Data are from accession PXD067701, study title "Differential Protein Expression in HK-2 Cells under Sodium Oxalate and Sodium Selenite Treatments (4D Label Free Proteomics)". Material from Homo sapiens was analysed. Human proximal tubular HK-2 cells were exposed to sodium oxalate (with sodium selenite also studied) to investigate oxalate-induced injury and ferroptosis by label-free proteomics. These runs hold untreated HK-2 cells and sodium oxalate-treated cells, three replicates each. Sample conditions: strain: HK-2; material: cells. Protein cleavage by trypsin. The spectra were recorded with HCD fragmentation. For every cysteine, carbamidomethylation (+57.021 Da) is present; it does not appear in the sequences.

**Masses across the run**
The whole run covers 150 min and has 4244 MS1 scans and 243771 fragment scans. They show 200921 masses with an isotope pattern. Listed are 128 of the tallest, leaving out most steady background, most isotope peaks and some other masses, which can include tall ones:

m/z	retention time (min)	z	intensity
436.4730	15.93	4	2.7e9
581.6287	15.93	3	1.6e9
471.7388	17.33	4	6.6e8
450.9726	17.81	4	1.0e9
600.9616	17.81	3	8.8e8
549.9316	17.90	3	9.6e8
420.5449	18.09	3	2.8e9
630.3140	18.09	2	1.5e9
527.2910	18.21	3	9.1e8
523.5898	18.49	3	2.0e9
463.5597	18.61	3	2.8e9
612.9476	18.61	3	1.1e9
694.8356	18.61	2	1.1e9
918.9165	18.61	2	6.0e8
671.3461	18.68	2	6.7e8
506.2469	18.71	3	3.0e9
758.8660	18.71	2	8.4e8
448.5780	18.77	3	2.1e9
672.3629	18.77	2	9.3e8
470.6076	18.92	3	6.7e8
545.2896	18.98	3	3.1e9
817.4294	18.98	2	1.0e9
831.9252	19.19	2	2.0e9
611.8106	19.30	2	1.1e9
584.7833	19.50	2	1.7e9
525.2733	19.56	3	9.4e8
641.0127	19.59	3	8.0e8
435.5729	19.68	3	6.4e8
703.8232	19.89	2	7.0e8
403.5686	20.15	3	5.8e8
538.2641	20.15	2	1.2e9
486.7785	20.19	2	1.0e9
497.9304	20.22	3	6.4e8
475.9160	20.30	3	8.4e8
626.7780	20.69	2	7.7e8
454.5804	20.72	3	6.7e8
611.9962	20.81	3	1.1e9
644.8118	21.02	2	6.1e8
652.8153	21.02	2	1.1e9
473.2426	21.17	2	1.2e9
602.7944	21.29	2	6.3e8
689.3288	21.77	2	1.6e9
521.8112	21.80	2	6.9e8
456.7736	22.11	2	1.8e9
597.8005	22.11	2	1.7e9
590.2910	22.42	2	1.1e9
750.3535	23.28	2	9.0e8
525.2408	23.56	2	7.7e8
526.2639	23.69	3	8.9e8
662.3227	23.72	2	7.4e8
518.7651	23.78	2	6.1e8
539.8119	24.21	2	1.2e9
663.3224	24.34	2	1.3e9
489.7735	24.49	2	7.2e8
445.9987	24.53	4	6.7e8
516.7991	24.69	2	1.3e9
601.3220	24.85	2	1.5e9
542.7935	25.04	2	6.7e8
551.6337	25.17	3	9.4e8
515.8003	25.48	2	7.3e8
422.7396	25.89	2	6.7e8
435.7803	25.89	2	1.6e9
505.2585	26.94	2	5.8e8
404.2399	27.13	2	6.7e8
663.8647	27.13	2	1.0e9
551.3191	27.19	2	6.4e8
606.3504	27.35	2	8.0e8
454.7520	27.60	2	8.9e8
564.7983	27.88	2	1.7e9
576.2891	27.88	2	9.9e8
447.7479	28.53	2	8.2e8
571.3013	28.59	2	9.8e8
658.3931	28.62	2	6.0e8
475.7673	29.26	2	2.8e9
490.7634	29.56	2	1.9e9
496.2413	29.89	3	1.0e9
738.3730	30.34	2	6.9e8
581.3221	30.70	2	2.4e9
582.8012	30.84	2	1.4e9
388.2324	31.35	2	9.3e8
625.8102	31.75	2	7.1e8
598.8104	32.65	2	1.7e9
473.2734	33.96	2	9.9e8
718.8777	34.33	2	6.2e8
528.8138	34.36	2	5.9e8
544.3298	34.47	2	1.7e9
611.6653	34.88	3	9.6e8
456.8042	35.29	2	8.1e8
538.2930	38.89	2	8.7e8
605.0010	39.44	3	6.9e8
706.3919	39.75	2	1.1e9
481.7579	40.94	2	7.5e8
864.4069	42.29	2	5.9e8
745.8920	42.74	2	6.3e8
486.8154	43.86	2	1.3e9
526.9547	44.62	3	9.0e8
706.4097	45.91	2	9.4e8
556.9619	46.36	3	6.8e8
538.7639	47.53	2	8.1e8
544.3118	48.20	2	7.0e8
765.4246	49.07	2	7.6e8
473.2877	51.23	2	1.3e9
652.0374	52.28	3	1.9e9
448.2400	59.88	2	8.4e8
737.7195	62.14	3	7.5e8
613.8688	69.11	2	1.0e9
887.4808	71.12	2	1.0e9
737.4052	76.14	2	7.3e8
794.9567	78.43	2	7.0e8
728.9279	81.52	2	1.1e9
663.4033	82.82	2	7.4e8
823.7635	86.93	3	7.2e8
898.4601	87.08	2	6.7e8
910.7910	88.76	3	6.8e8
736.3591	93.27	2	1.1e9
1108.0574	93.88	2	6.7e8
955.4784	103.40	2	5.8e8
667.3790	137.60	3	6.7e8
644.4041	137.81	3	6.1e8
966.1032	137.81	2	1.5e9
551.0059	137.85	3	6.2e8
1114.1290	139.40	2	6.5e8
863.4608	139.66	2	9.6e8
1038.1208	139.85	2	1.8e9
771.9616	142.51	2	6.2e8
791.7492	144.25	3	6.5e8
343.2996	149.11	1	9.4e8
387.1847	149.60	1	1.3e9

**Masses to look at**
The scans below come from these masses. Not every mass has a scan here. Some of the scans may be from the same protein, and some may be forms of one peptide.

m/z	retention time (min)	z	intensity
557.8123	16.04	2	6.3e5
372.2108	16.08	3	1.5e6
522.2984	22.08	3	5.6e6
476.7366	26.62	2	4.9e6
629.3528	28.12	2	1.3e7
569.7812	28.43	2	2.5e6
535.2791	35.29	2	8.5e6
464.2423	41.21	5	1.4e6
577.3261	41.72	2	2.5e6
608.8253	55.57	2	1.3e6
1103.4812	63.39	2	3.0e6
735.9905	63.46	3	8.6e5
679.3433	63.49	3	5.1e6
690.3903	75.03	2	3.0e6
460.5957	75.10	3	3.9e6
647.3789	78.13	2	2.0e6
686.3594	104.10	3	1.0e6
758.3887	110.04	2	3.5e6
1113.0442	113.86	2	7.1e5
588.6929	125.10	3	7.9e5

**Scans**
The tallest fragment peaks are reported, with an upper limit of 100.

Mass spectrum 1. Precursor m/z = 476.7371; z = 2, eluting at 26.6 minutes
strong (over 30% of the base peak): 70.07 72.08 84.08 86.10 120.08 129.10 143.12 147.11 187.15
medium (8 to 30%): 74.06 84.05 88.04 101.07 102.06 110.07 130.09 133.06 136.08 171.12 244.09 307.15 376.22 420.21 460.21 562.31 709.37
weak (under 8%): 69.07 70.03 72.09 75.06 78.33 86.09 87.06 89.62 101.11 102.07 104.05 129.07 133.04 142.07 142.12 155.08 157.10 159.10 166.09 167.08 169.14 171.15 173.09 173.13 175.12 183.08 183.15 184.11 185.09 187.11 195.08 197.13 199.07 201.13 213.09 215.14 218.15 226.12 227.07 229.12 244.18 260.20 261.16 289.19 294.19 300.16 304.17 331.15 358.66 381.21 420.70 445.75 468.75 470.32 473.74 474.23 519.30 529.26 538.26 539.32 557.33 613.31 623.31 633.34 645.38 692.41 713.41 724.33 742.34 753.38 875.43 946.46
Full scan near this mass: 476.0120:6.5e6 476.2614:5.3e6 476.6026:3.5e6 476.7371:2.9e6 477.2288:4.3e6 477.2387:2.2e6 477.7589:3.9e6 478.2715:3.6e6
Ranking:
  DQFWSAAK	90%
Ion assignments: y1-H2O = 129.10 | imm K-NH3 = 84.08 | imm F = 120.08 | y1 = 147.11 | y6 = 709.37 | a1 = 88.04 | y1-NH3 = 130.09 | imm Q-NH3 = 84.05 | b2 = 244.09 | y4 = 376.22 | imm Q = 101.07 | y5 = 562.31 | imm W = 159.10 | y2-NH3 = 201.13 | y2 = 218.15 | b2-NH3 = 227.07 | y3 = 289.19 | imm K = 101.11

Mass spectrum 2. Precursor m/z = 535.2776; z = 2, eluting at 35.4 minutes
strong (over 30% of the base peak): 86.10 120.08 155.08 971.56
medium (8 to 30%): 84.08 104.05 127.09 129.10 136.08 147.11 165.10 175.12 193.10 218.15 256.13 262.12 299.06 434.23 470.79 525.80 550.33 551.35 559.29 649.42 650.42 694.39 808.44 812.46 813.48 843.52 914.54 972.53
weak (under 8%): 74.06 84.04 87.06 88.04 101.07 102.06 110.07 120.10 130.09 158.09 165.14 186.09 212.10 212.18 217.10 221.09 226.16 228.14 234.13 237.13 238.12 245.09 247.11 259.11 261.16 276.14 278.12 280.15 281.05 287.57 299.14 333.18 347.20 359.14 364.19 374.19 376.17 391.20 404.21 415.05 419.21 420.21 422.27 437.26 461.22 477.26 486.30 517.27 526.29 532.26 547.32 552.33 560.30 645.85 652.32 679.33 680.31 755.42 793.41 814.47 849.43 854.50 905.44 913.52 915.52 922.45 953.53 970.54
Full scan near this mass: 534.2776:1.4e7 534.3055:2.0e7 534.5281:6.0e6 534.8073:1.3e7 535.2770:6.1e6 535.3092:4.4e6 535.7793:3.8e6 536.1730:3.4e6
Ranking:
  FNNFLTDAK	99%
Ion assignments: imm F = 120.08 | imm L/I = 86.10 | y1-H2O = 129.10 | y2 = 218.15 | b2 = 262.12 | imm K-NH3 = 84.08 | y4 = 434.23 | y7 = 808.44 | y1 = 147.11 | y6 = 694.39 | y5 = 547.32 | y1-NH3 = 130.09 | b2-NH3 = 245.09 | y8 = 922.45 | b3 = 376.17 | y3 = 333.18 | imm T = 74.06 | b3-NH3 = 359.14 | imm D = 88.04 | imm N = 87.06 | y8-NH3 = 905.44

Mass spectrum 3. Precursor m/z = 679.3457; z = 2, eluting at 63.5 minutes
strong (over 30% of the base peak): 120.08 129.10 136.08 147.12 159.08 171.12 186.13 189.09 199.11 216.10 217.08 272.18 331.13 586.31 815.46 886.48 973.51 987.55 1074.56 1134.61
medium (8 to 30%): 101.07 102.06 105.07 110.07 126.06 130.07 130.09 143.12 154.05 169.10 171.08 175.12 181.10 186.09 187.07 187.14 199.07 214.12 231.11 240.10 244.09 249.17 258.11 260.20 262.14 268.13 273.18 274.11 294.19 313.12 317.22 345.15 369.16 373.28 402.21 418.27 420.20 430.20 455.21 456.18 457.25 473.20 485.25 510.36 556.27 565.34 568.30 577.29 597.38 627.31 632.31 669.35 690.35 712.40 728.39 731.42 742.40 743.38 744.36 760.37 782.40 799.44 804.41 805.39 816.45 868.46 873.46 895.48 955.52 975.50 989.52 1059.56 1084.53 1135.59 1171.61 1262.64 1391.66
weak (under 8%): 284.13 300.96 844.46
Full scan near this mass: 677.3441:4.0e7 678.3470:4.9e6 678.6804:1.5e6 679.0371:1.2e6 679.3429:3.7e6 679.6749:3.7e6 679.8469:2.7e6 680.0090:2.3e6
Ranking:
  DAPTSSSFFTGLK	99%
Ion assignments: y11^2 = 586.31 | y9 = 973.51 | y8 = 886.48 | y10 = 1074.56 | imm F = 120.08 | y1-H2O = 129.10 | y1 = 147.12 | a2 = 159.08 | y7 = 799.44 | y2 = 260.20 | y1-NH3 = 130.09 | y11 = 1171.61 | b2 = 187.07 | y4 = 418.27 | y11-H2O^2 = 577.29 | y6 = 712.40 | y3 = 317.22 | y8-H2O = 868.46 | y5 = 565.34 | y7-NH3 = 782.40 | b3 = 284.13

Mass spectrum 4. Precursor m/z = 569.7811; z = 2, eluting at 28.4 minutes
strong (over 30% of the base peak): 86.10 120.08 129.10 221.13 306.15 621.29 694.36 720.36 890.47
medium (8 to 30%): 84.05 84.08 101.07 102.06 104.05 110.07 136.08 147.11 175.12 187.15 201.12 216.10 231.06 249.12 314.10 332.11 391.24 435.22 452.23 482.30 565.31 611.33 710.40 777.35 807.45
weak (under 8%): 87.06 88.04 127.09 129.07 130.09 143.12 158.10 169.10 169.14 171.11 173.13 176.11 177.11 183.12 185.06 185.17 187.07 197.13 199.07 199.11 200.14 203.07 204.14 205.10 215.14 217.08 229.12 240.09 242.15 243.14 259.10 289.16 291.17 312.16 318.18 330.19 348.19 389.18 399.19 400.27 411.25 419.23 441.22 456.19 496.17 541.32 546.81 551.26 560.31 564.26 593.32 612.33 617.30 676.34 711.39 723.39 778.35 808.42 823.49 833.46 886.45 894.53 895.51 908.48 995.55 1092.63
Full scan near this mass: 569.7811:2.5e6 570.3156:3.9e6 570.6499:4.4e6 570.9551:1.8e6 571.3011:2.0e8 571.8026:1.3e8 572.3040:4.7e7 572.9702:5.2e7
Ranking:
  DDTLELYNR	99%
Ion assignments: imm L/I = 86.10 | y7-H2O = 890.47 | y5 = 694.36 | imm Y = 136.08 | y1 = 175.12 | y4 = 565.31 | imm E-H2O = 84.05 | b2 = 231.06 | b3-H2O = 314.10 | y6 = 807.45 | y3 = 452.23 | b3 = 332.11 | imm E = 102.06 | a2 = 203.07 | a1 = 88.04 | y7 = 908.48 | y5-H2O = 676.34 | imm N = 87.06 | y2 = 289.16 | y1-NH3 = 158.10

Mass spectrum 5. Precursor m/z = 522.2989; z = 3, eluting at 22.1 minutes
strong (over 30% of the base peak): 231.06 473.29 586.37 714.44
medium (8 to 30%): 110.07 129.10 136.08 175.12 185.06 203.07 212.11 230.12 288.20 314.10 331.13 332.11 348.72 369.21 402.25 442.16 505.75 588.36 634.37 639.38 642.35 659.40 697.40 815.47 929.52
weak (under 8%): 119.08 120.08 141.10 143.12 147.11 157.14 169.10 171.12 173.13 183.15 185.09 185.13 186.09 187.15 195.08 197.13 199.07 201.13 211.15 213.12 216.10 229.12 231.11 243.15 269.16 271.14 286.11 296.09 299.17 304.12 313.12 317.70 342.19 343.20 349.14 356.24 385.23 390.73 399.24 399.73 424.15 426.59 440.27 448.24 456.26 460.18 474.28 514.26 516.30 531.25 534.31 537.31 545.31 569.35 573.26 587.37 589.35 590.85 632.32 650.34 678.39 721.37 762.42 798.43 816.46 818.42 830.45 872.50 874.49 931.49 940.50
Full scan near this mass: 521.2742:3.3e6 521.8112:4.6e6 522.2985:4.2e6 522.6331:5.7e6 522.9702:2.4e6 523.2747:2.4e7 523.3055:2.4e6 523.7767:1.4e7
Ranking:
  LPAPSLSHQPPPAPR	75%
  something unlisted	25%
Ion assignments: y6 = 634.37 | y1 = 175.12 | imm H = 110.07 | y12^2 = 642.35 | b2 = 211.15 | a2 = 183.15 | b9 = 931.49 | y5 = 537.31 | y6^2 = 317.70 | parent-H2O^3 = 516.30 | y4 = 440.27 | y7 = 762.42 | y5^2 = 269.16 | y3 = 343.20

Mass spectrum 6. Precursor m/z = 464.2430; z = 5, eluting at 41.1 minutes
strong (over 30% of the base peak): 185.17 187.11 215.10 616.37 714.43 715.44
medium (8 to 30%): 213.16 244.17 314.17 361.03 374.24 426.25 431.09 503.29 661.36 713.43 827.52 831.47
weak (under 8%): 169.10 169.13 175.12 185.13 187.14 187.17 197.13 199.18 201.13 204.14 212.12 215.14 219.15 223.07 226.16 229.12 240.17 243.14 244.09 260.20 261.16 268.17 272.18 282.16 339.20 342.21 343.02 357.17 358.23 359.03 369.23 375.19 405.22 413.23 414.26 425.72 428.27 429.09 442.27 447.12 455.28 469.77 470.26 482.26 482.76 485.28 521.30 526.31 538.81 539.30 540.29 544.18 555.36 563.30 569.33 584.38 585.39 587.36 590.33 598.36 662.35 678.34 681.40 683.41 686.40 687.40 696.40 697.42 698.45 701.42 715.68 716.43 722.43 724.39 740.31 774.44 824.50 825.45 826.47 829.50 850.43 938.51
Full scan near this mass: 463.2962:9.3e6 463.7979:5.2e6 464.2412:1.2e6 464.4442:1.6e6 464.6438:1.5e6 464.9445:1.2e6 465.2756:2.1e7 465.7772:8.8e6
Ranking:
  CEDRPVVFTHLLTADHGPPR	90%
Ion assignments: y4 = 426.25 | y3 = 369.23 | y1 = 175.12 | y9^2 = 482.26 | y5^2 = 282.16 | y2 = 272.18 | y11^3 = 405.22 | y8^2 = 425.72 | y5 = 563.30 | y10^2 = 538.81 | y6 = 678.34 | y8 = 850.43 | y7^2 = 375.19 | b6-NH3 = 740.31

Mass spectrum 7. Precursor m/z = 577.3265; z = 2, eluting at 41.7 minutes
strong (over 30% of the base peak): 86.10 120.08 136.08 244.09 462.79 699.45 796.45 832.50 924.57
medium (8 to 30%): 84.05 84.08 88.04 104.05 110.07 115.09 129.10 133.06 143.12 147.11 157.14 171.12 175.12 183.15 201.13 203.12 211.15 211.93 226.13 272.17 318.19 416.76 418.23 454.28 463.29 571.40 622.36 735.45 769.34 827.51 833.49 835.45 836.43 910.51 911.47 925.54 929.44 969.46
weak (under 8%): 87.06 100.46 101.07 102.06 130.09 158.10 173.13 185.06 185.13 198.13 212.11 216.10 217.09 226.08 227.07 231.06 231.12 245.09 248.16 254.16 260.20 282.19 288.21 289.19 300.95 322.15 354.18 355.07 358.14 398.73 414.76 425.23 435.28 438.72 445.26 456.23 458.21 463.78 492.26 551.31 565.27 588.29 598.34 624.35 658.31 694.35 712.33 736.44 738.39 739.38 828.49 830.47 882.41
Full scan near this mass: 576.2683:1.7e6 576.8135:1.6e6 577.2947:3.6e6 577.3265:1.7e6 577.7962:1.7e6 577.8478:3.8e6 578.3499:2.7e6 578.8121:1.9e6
Ranking:
  TGYPLAYVAAK	80%
  something unlisted	20%
Ion assignments: imm L/I = 86.10 | imm Y = 136.08 | y8 = 832.50 | y8^2 = 416.76 | y1-H2O = 129.10 | y1 = 147.11 | y2-NH3 = 201.13 | imm K-NH3 = 84.08 | y7 = 735.45 | y6 = 622.36 | y1-NH3 = 130.09 | y3 = 289.19 | internal PLA = 282.19 | b3 = 322.15

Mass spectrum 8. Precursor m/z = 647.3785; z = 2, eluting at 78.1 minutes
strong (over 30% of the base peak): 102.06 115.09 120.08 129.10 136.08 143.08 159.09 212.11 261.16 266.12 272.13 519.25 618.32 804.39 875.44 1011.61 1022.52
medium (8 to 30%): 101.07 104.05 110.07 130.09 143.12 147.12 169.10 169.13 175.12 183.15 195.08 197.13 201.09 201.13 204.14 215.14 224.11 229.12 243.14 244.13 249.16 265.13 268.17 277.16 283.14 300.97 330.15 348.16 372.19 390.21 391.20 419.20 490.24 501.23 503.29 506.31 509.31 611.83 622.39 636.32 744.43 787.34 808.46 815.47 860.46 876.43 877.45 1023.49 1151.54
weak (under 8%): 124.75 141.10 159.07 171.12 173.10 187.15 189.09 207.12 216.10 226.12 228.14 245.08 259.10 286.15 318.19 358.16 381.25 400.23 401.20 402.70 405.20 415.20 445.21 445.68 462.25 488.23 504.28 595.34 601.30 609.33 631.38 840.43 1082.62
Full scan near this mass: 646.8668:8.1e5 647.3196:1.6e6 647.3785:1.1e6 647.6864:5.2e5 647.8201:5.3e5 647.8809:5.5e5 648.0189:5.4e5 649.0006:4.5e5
Ranking:
  NPAPVALQLWGK	99%
Ion assignments: y9 = 1011.61 | b2 = 212.11 | b3-NH3 = 266.12 | imm W = 159.09 | y3 = 390.21 | b2-NH3 = 195.08 | b3 = 283.14 | y7 = 815.47 | y9^2 = 506.31 | imm Q = 101.07 | y1-NH3 = 130.09 | internal PVALQL = 622.39 | internal PVALQ = 509.31 | y4 = 503.29 | b3-H2O = 265.13 | y6 = 744.43 | y2 = 204.14 | y10 = 1082.62 | internal PVAL = 381.25

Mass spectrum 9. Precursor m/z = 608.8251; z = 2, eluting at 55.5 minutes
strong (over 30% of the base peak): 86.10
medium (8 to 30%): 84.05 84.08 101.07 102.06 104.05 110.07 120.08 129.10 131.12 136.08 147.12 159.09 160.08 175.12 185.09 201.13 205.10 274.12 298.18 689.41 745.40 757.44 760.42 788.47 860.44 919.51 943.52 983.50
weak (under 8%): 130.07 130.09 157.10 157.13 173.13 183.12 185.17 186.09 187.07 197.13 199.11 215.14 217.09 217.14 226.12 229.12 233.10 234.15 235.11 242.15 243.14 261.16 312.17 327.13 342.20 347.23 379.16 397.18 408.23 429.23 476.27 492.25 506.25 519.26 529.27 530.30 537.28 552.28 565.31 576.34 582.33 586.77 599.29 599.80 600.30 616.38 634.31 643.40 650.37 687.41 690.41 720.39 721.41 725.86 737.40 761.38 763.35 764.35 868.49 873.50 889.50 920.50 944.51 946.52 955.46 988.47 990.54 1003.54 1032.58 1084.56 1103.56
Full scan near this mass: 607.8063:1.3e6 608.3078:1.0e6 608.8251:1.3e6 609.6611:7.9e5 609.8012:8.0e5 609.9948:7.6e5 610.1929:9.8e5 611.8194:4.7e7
Ranking:
  ICWNLQNIR	80%
  something unlisted	20%
Ion assignments: imm L/I = 86.10 | y7 = 943.52 | y1 = 175.12 | imm Q-NH3 = 84.05 | y6 = 757.44 | b2 = 274.12 | imm Q = 101.07 | imm W = 159.09 | y8 = 1103.56 | y8^2 = 552.28 | y5 = 643.40

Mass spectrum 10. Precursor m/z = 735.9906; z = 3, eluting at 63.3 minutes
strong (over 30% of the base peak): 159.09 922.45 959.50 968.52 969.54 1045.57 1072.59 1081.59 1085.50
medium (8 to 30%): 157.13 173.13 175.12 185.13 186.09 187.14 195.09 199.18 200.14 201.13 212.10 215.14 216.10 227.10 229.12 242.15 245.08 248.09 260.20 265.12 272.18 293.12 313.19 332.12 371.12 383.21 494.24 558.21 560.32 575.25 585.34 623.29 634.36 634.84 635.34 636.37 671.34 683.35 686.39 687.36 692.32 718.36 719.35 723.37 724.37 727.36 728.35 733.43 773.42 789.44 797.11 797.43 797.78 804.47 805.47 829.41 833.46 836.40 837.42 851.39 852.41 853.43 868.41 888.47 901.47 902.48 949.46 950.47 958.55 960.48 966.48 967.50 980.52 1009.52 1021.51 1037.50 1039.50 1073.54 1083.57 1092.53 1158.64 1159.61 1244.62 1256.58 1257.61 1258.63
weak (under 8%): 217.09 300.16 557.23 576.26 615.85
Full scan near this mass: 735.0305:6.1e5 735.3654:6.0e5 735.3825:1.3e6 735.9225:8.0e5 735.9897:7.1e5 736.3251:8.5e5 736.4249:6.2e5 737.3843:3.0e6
Ranking:
  GHLDAELDAYMAQTDPETND	90%
Ion assignments: b10 = 1085.50 | b7-H2O = 718.36 | b8 = 851.39 | b4^2 = 212.10 | y2 = 248.09 | y5-NH3 = 558.21 | b5 = 494.24 | b2 = 195.09

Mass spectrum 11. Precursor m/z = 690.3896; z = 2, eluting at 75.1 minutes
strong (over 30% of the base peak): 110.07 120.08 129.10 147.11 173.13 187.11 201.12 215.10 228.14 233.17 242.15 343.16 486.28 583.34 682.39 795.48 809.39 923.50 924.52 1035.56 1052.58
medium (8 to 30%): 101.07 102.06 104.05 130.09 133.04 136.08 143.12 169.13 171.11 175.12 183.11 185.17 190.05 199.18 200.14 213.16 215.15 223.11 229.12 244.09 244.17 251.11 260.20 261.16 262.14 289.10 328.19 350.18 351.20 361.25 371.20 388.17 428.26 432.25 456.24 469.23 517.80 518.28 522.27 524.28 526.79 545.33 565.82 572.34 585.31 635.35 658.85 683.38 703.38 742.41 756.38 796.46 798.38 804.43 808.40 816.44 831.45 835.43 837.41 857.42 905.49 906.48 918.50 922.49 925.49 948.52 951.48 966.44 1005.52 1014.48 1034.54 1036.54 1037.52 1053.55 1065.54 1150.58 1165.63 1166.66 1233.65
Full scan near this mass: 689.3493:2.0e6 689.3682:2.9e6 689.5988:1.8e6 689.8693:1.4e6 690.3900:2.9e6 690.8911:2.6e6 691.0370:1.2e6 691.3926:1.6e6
Ranking:
  DVIQELHLGLDK	99%
Ion assignments: a2 = 187.11 | b2 = 215.10 | y8 = 924.52 | y1 = 147.11 | y9 = 1052.58 | imm H = 110.07 | y10^2 = 583.34 | y9-NH3 = 1035.56 | y1-H2O = 129.10 | y7 = 795.48 | y6 = 682.39 | imm Q = 101.07 | y9-NH3^2 = 518.28 | imm E = 102.06 | y4 = 432.25 | y2 = 262.14 | y5 = 545.33 | b3 = 328.19 | y1-NH3 = 130.09 | b9 = 1005.52 | b8 = 948.52 | y9^2 = 526.79 | b4 = 456.24 | b7 = 835.43 | y9-H2O = 1034.54 | b11 = 1233.65 | y9-H2O^2 = 517.80

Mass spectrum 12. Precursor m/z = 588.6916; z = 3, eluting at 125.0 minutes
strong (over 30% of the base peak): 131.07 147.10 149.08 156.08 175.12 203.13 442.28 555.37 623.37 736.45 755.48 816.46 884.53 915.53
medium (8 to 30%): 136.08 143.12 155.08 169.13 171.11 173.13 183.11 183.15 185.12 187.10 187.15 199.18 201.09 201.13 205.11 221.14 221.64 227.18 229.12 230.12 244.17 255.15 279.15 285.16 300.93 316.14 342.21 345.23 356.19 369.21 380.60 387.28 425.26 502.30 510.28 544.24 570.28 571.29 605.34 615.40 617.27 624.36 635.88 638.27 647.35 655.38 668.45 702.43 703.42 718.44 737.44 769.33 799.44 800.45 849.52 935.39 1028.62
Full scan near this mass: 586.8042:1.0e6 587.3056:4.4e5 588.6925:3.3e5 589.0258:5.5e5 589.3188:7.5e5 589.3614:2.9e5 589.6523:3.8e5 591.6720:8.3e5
Ranking:
  HLTGTLILVNSLDVLR	90%
Ion assignments: y7 = 816.46 | b7 = 736.45 | b12-NH3^2 = 623.37 | y8 = 915.53 | y1 = 175.12 | b8 = 849.52 | y6 = 702.43 | b6-H2O = 605.34 | b7-H2O = 718.44 | y7-NH3 = 799.44 | y9 = 1028.62 | y4 = 502.30 | b5 = 510.28 | y3 = 387.28 | y5 = 615.40 | b8^2 = 425.26 | b4^2 = 205.11
Probable co-eluting peptide: TQYSSAMLESLLPGIR (3+), giving b2 = 230.12 | y4 = 442.28 | y5 = 555.37 | y6 = 668.45 | y7 = 755.48 | b7 = 769.33 | y8 = 884.53

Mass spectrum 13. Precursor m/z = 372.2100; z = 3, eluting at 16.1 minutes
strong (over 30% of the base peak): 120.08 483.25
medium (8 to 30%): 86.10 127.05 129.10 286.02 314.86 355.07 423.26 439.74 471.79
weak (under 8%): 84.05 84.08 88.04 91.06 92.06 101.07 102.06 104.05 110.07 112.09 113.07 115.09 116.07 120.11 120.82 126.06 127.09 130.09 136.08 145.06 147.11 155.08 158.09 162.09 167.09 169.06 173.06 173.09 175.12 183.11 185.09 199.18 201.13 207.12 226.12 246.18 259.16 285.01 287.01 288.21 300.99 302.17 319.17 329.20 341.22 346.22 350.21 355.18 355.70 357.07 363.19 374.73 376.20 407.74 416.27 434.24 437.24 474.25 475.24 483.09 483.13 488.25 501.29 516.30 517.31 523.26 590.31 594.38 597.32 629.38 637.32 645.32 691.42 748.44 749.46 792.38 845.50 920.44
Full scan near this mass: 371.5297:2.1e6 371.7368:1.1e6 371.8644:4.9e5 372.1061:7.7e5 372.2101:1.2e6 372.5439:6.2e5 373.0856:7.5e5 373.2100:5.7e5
Ranking:
  GDPPGPPRPPK	90%
Ion assignments: y8^2 = 423.26 | y1-H2O = 129.10 | y9^3 = 314.86 | y9^2 = 471.79 | y1 = 147.11 | y6^2 = 346.22 | a2 = 145.06 | imm K-NH3 = 84.08 | b2 = 173.06 | y7 = 748.44 | y8 = 845.50 | y1-NH3 = 130.09 | imm R-NH3 = 112.09 | y5 = 594.38 | y6 = 691.42 | y7^2 = 374.73 | y3 = 341.22 | imm D = 88.04

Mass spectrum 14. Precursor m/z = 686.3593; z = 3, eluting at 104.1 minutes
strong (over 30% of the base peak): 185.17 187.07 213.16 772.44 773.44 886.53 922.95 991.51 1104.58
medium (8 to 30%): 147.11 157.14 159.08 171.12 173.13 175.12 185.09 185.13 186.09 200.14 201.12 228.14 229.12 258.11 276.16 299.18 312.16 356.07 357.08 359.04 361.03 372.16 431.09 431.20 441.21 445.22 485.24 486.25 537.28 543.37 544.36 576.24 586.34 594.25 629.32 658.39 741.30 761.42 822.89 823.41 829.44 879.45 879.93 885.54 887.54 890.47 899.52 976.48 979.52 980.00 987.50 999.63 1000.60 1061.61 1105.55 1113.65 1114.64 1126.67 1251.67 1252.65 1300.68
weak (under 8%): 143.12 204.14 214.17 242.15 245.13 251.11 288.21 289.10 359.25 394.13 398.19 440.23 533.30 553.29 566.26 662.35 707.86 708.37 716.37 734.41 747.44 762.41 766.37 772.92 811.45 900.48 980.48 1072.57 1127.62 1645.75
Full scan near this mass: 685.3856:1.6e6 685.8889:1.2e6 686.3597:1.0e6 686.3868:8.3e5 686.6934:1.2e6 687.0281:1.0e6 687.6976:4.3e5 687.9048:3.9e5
Ranking:
  VLSLDDYFITEVEKEEK	99%
Ion assignments: a2 = 185.17 | y8 = 991.51 | y15^2 = 922.95 | y9 = 1104.58 | b2 = 213.16 | y10 = 1251.67 | y1 = 147.11 | y7 = 890.47 | y13^2 = 822.89 | y6 = 761.42 | y2 = 276.16 | y11^2 = 707.86 | y5 = 662.35 | internal DDY = 394.13 | y4 = 533.30
Probable co-eluting peptide: DAANLLNDALAIR (2+), giving y1 = 175.12 | b2 = 187.07 | y3 = 359.25 | y5 = 543.37 | y6 = 658.39 | y7 = 772.44

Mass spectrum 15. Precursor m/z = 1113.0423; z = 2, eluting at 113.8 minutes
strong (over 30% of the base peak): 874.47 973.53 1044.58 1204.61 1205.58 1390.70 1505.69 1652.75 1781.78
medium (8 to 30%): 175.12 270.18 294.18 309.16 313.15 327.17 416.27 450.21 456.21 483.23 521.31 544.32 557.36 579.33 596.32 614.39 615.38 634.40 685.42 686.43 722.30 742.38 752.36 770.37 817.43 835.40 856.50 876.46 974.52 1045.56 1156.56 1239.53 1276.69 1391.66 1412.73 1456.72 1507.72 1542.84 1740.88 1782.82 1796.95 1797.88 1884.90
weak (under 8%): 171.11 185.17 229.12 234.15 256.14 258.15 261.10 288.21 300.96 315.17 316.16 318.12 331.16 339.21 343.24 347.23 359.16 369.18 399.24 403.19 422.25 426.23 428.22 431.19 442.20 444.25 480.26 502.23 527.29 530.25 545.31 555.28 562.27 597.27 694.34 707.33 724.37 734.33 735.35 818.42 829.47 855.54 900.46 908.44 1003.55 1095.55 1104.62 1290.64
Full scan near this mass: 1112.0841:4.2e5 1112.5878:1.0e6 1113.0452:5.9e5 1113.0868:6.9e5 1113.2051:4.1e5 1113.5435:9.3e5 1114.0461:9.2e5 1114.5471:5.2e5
Ranking:
  IGSSVEFDWCAVGCIQQLR	99%
Ion assignments: y7 = 874.47 | y10 = 1204.61 | y11 = 1390.70 | y12 = 1505.69 | y9 = 1044.58 | y13 = 1652.75 | y14 = 1781.78 | y8 = 973.53 | y1 = 175.12 | y4 = 544.32 | y6 = 817.43 | b8 = 835.40 | y3 = 416.27 | b4-H2O = 327.17 | y2 = 288.21 | internal SSVE = 403.19 | b5-H2O = 426.23 | y4-NH3 = 527.29 | b5 = 444.25 | b2 = 171.11 | b6-H2O = 555.28 | b3 = 258.15 | y3-NH3 = 399.24

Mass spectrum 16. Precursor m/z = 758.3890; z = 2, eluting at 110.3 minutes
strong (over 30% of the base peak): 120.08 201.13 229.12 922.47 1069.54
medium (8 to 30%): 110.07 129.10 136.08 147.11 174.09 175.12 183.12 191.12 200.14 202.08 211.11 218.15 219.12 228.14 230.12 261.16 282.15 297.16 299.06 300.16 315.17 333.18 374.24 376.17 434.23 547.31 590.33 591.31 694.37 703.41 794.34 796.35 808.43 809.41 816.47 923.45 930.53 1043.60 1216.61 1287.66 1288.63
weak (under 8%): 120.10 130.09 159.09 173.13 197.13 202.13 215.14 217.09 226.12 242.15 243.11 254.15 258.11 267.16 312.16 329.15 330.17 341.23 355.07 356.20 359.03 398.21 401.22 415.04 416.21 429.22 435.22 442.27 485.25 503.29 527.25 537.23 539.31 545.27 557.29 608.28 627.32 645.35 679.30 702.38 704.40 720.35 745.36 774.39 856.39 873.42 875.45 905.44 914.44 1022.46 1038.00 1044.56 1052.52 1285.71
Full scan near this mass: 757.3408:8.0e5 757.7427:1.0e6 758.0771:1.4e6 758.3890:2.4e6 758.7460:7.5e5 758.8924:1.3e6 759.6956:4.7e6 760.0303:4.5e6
Relative to scan 2, the neutral mass is about 446.22 Da heavier. Recurring here: scan 2's y1, y2, y3, y4, y5 and y7.
Ranking:
  EVAFFNNFLTDAK	99%
Ion assignments: imm F = 120.08 | a2 = 201.13 | y9 = 1069.54 | b2 = 229.12 | y8 = 922.47 | b3 = 300.16 | y11 = 1287.66 | y4 = 434.23 | y10 = 1216.61 | b3-H2O = 282.15 | y1-H2O = 129.10 | y1 = 147.11 | y5 = 547.31 | internal FL = 261.16 | y3-H2O = 315.17 | y7 = 808.43 | internal AF-CO = 191.12 | y2 = 218.15 | b2-H2O = 211.11 | y6 = 694.37 | internal AF = 219.12 | y3 = 333.18 | y2-H2O = 200.14 | b4-H2O = 429.22 | y1-NH3 = 130.09 | y8-NH3 = 905.44 | y4-H2O = 416.21 | y9-NH3 = 1052.52 | internal LTD-H2O = 312.16 | internal LTD = 330.17

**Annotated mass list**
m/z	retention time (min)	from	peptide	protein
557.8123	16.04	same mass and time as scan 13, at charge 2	GDPPGPPRPPK	SCAF1
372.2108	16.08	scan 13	GDPPGPPRPPK	SCAF1
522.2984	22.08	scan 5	LPAPSLSHQPPPAPR (uncertain)	YLPM1, if the peptide is right
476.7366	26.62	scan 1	DQFWSAAK	YLPM1
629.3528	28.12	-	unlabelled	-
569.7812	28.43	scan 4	DDTLELYNR	YLPM1
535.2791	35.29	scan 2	FNNFLTDAK	SRRT
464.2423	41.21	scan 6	CEDRPVVFTHLLTADHGPPR	C8orf82
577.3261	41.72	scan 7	TGYPLAYVAAK (uncertain)	CAD, if the peptide is right
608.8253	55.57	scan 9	ICWNLQNIR (uncertain)	SRRT, if the peptide is right
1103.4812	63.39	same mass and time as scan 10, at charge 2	GHLDAELDAYMAQTDPETND	CHTOP
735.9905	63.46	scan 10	GHLDAELDAYMAQTDPETND	CHTOP
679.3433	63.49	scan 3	DAPTSSSFFTGLK	SH3BP4
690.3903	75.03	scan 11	DVIQELHLGLDK	SH3BP4
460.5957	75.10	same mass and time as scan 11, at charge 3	DVIQELHLGLDK	SH3BP4
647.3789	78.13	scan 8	NPAPVALQLWGK	SH3BP4
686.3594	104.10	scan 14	VLSLDDYFITEVEKEEK	YLPM1
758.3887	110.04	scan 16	EVAFFNNFLTDAK	SRRT
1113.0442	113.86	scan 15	IGSSVEFDWCAVGCIQQLR	CAD
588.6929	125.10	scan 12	HLTGTLILVNSLDVLR	SH3BP4

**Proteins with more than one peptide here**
- Scans 1, 4 and 14: 3 peptides of YLP motif-containing protein 1 (YLPM1, P49750). These scans cover residues 1236-1244, 1868-1884 and 1942-1949 of its 2146 residues. Scan 5 may belong here too.
- Scans 2 and 16: 2 peptides of Serrate RNA effector molecule homolog (SRRT, Q9BXP5). These scans cover residues 746-758 of its 876 residues. Scan 9 may belong here too.
- Scans 3, 8, 11 and 12: 4 peptides of SH3 domain-binding protein 4 (SH3BP4, Q9P0V3). These scans cover residues 258-270, 515-526, 912-923 and 934-949 of its 963 residues.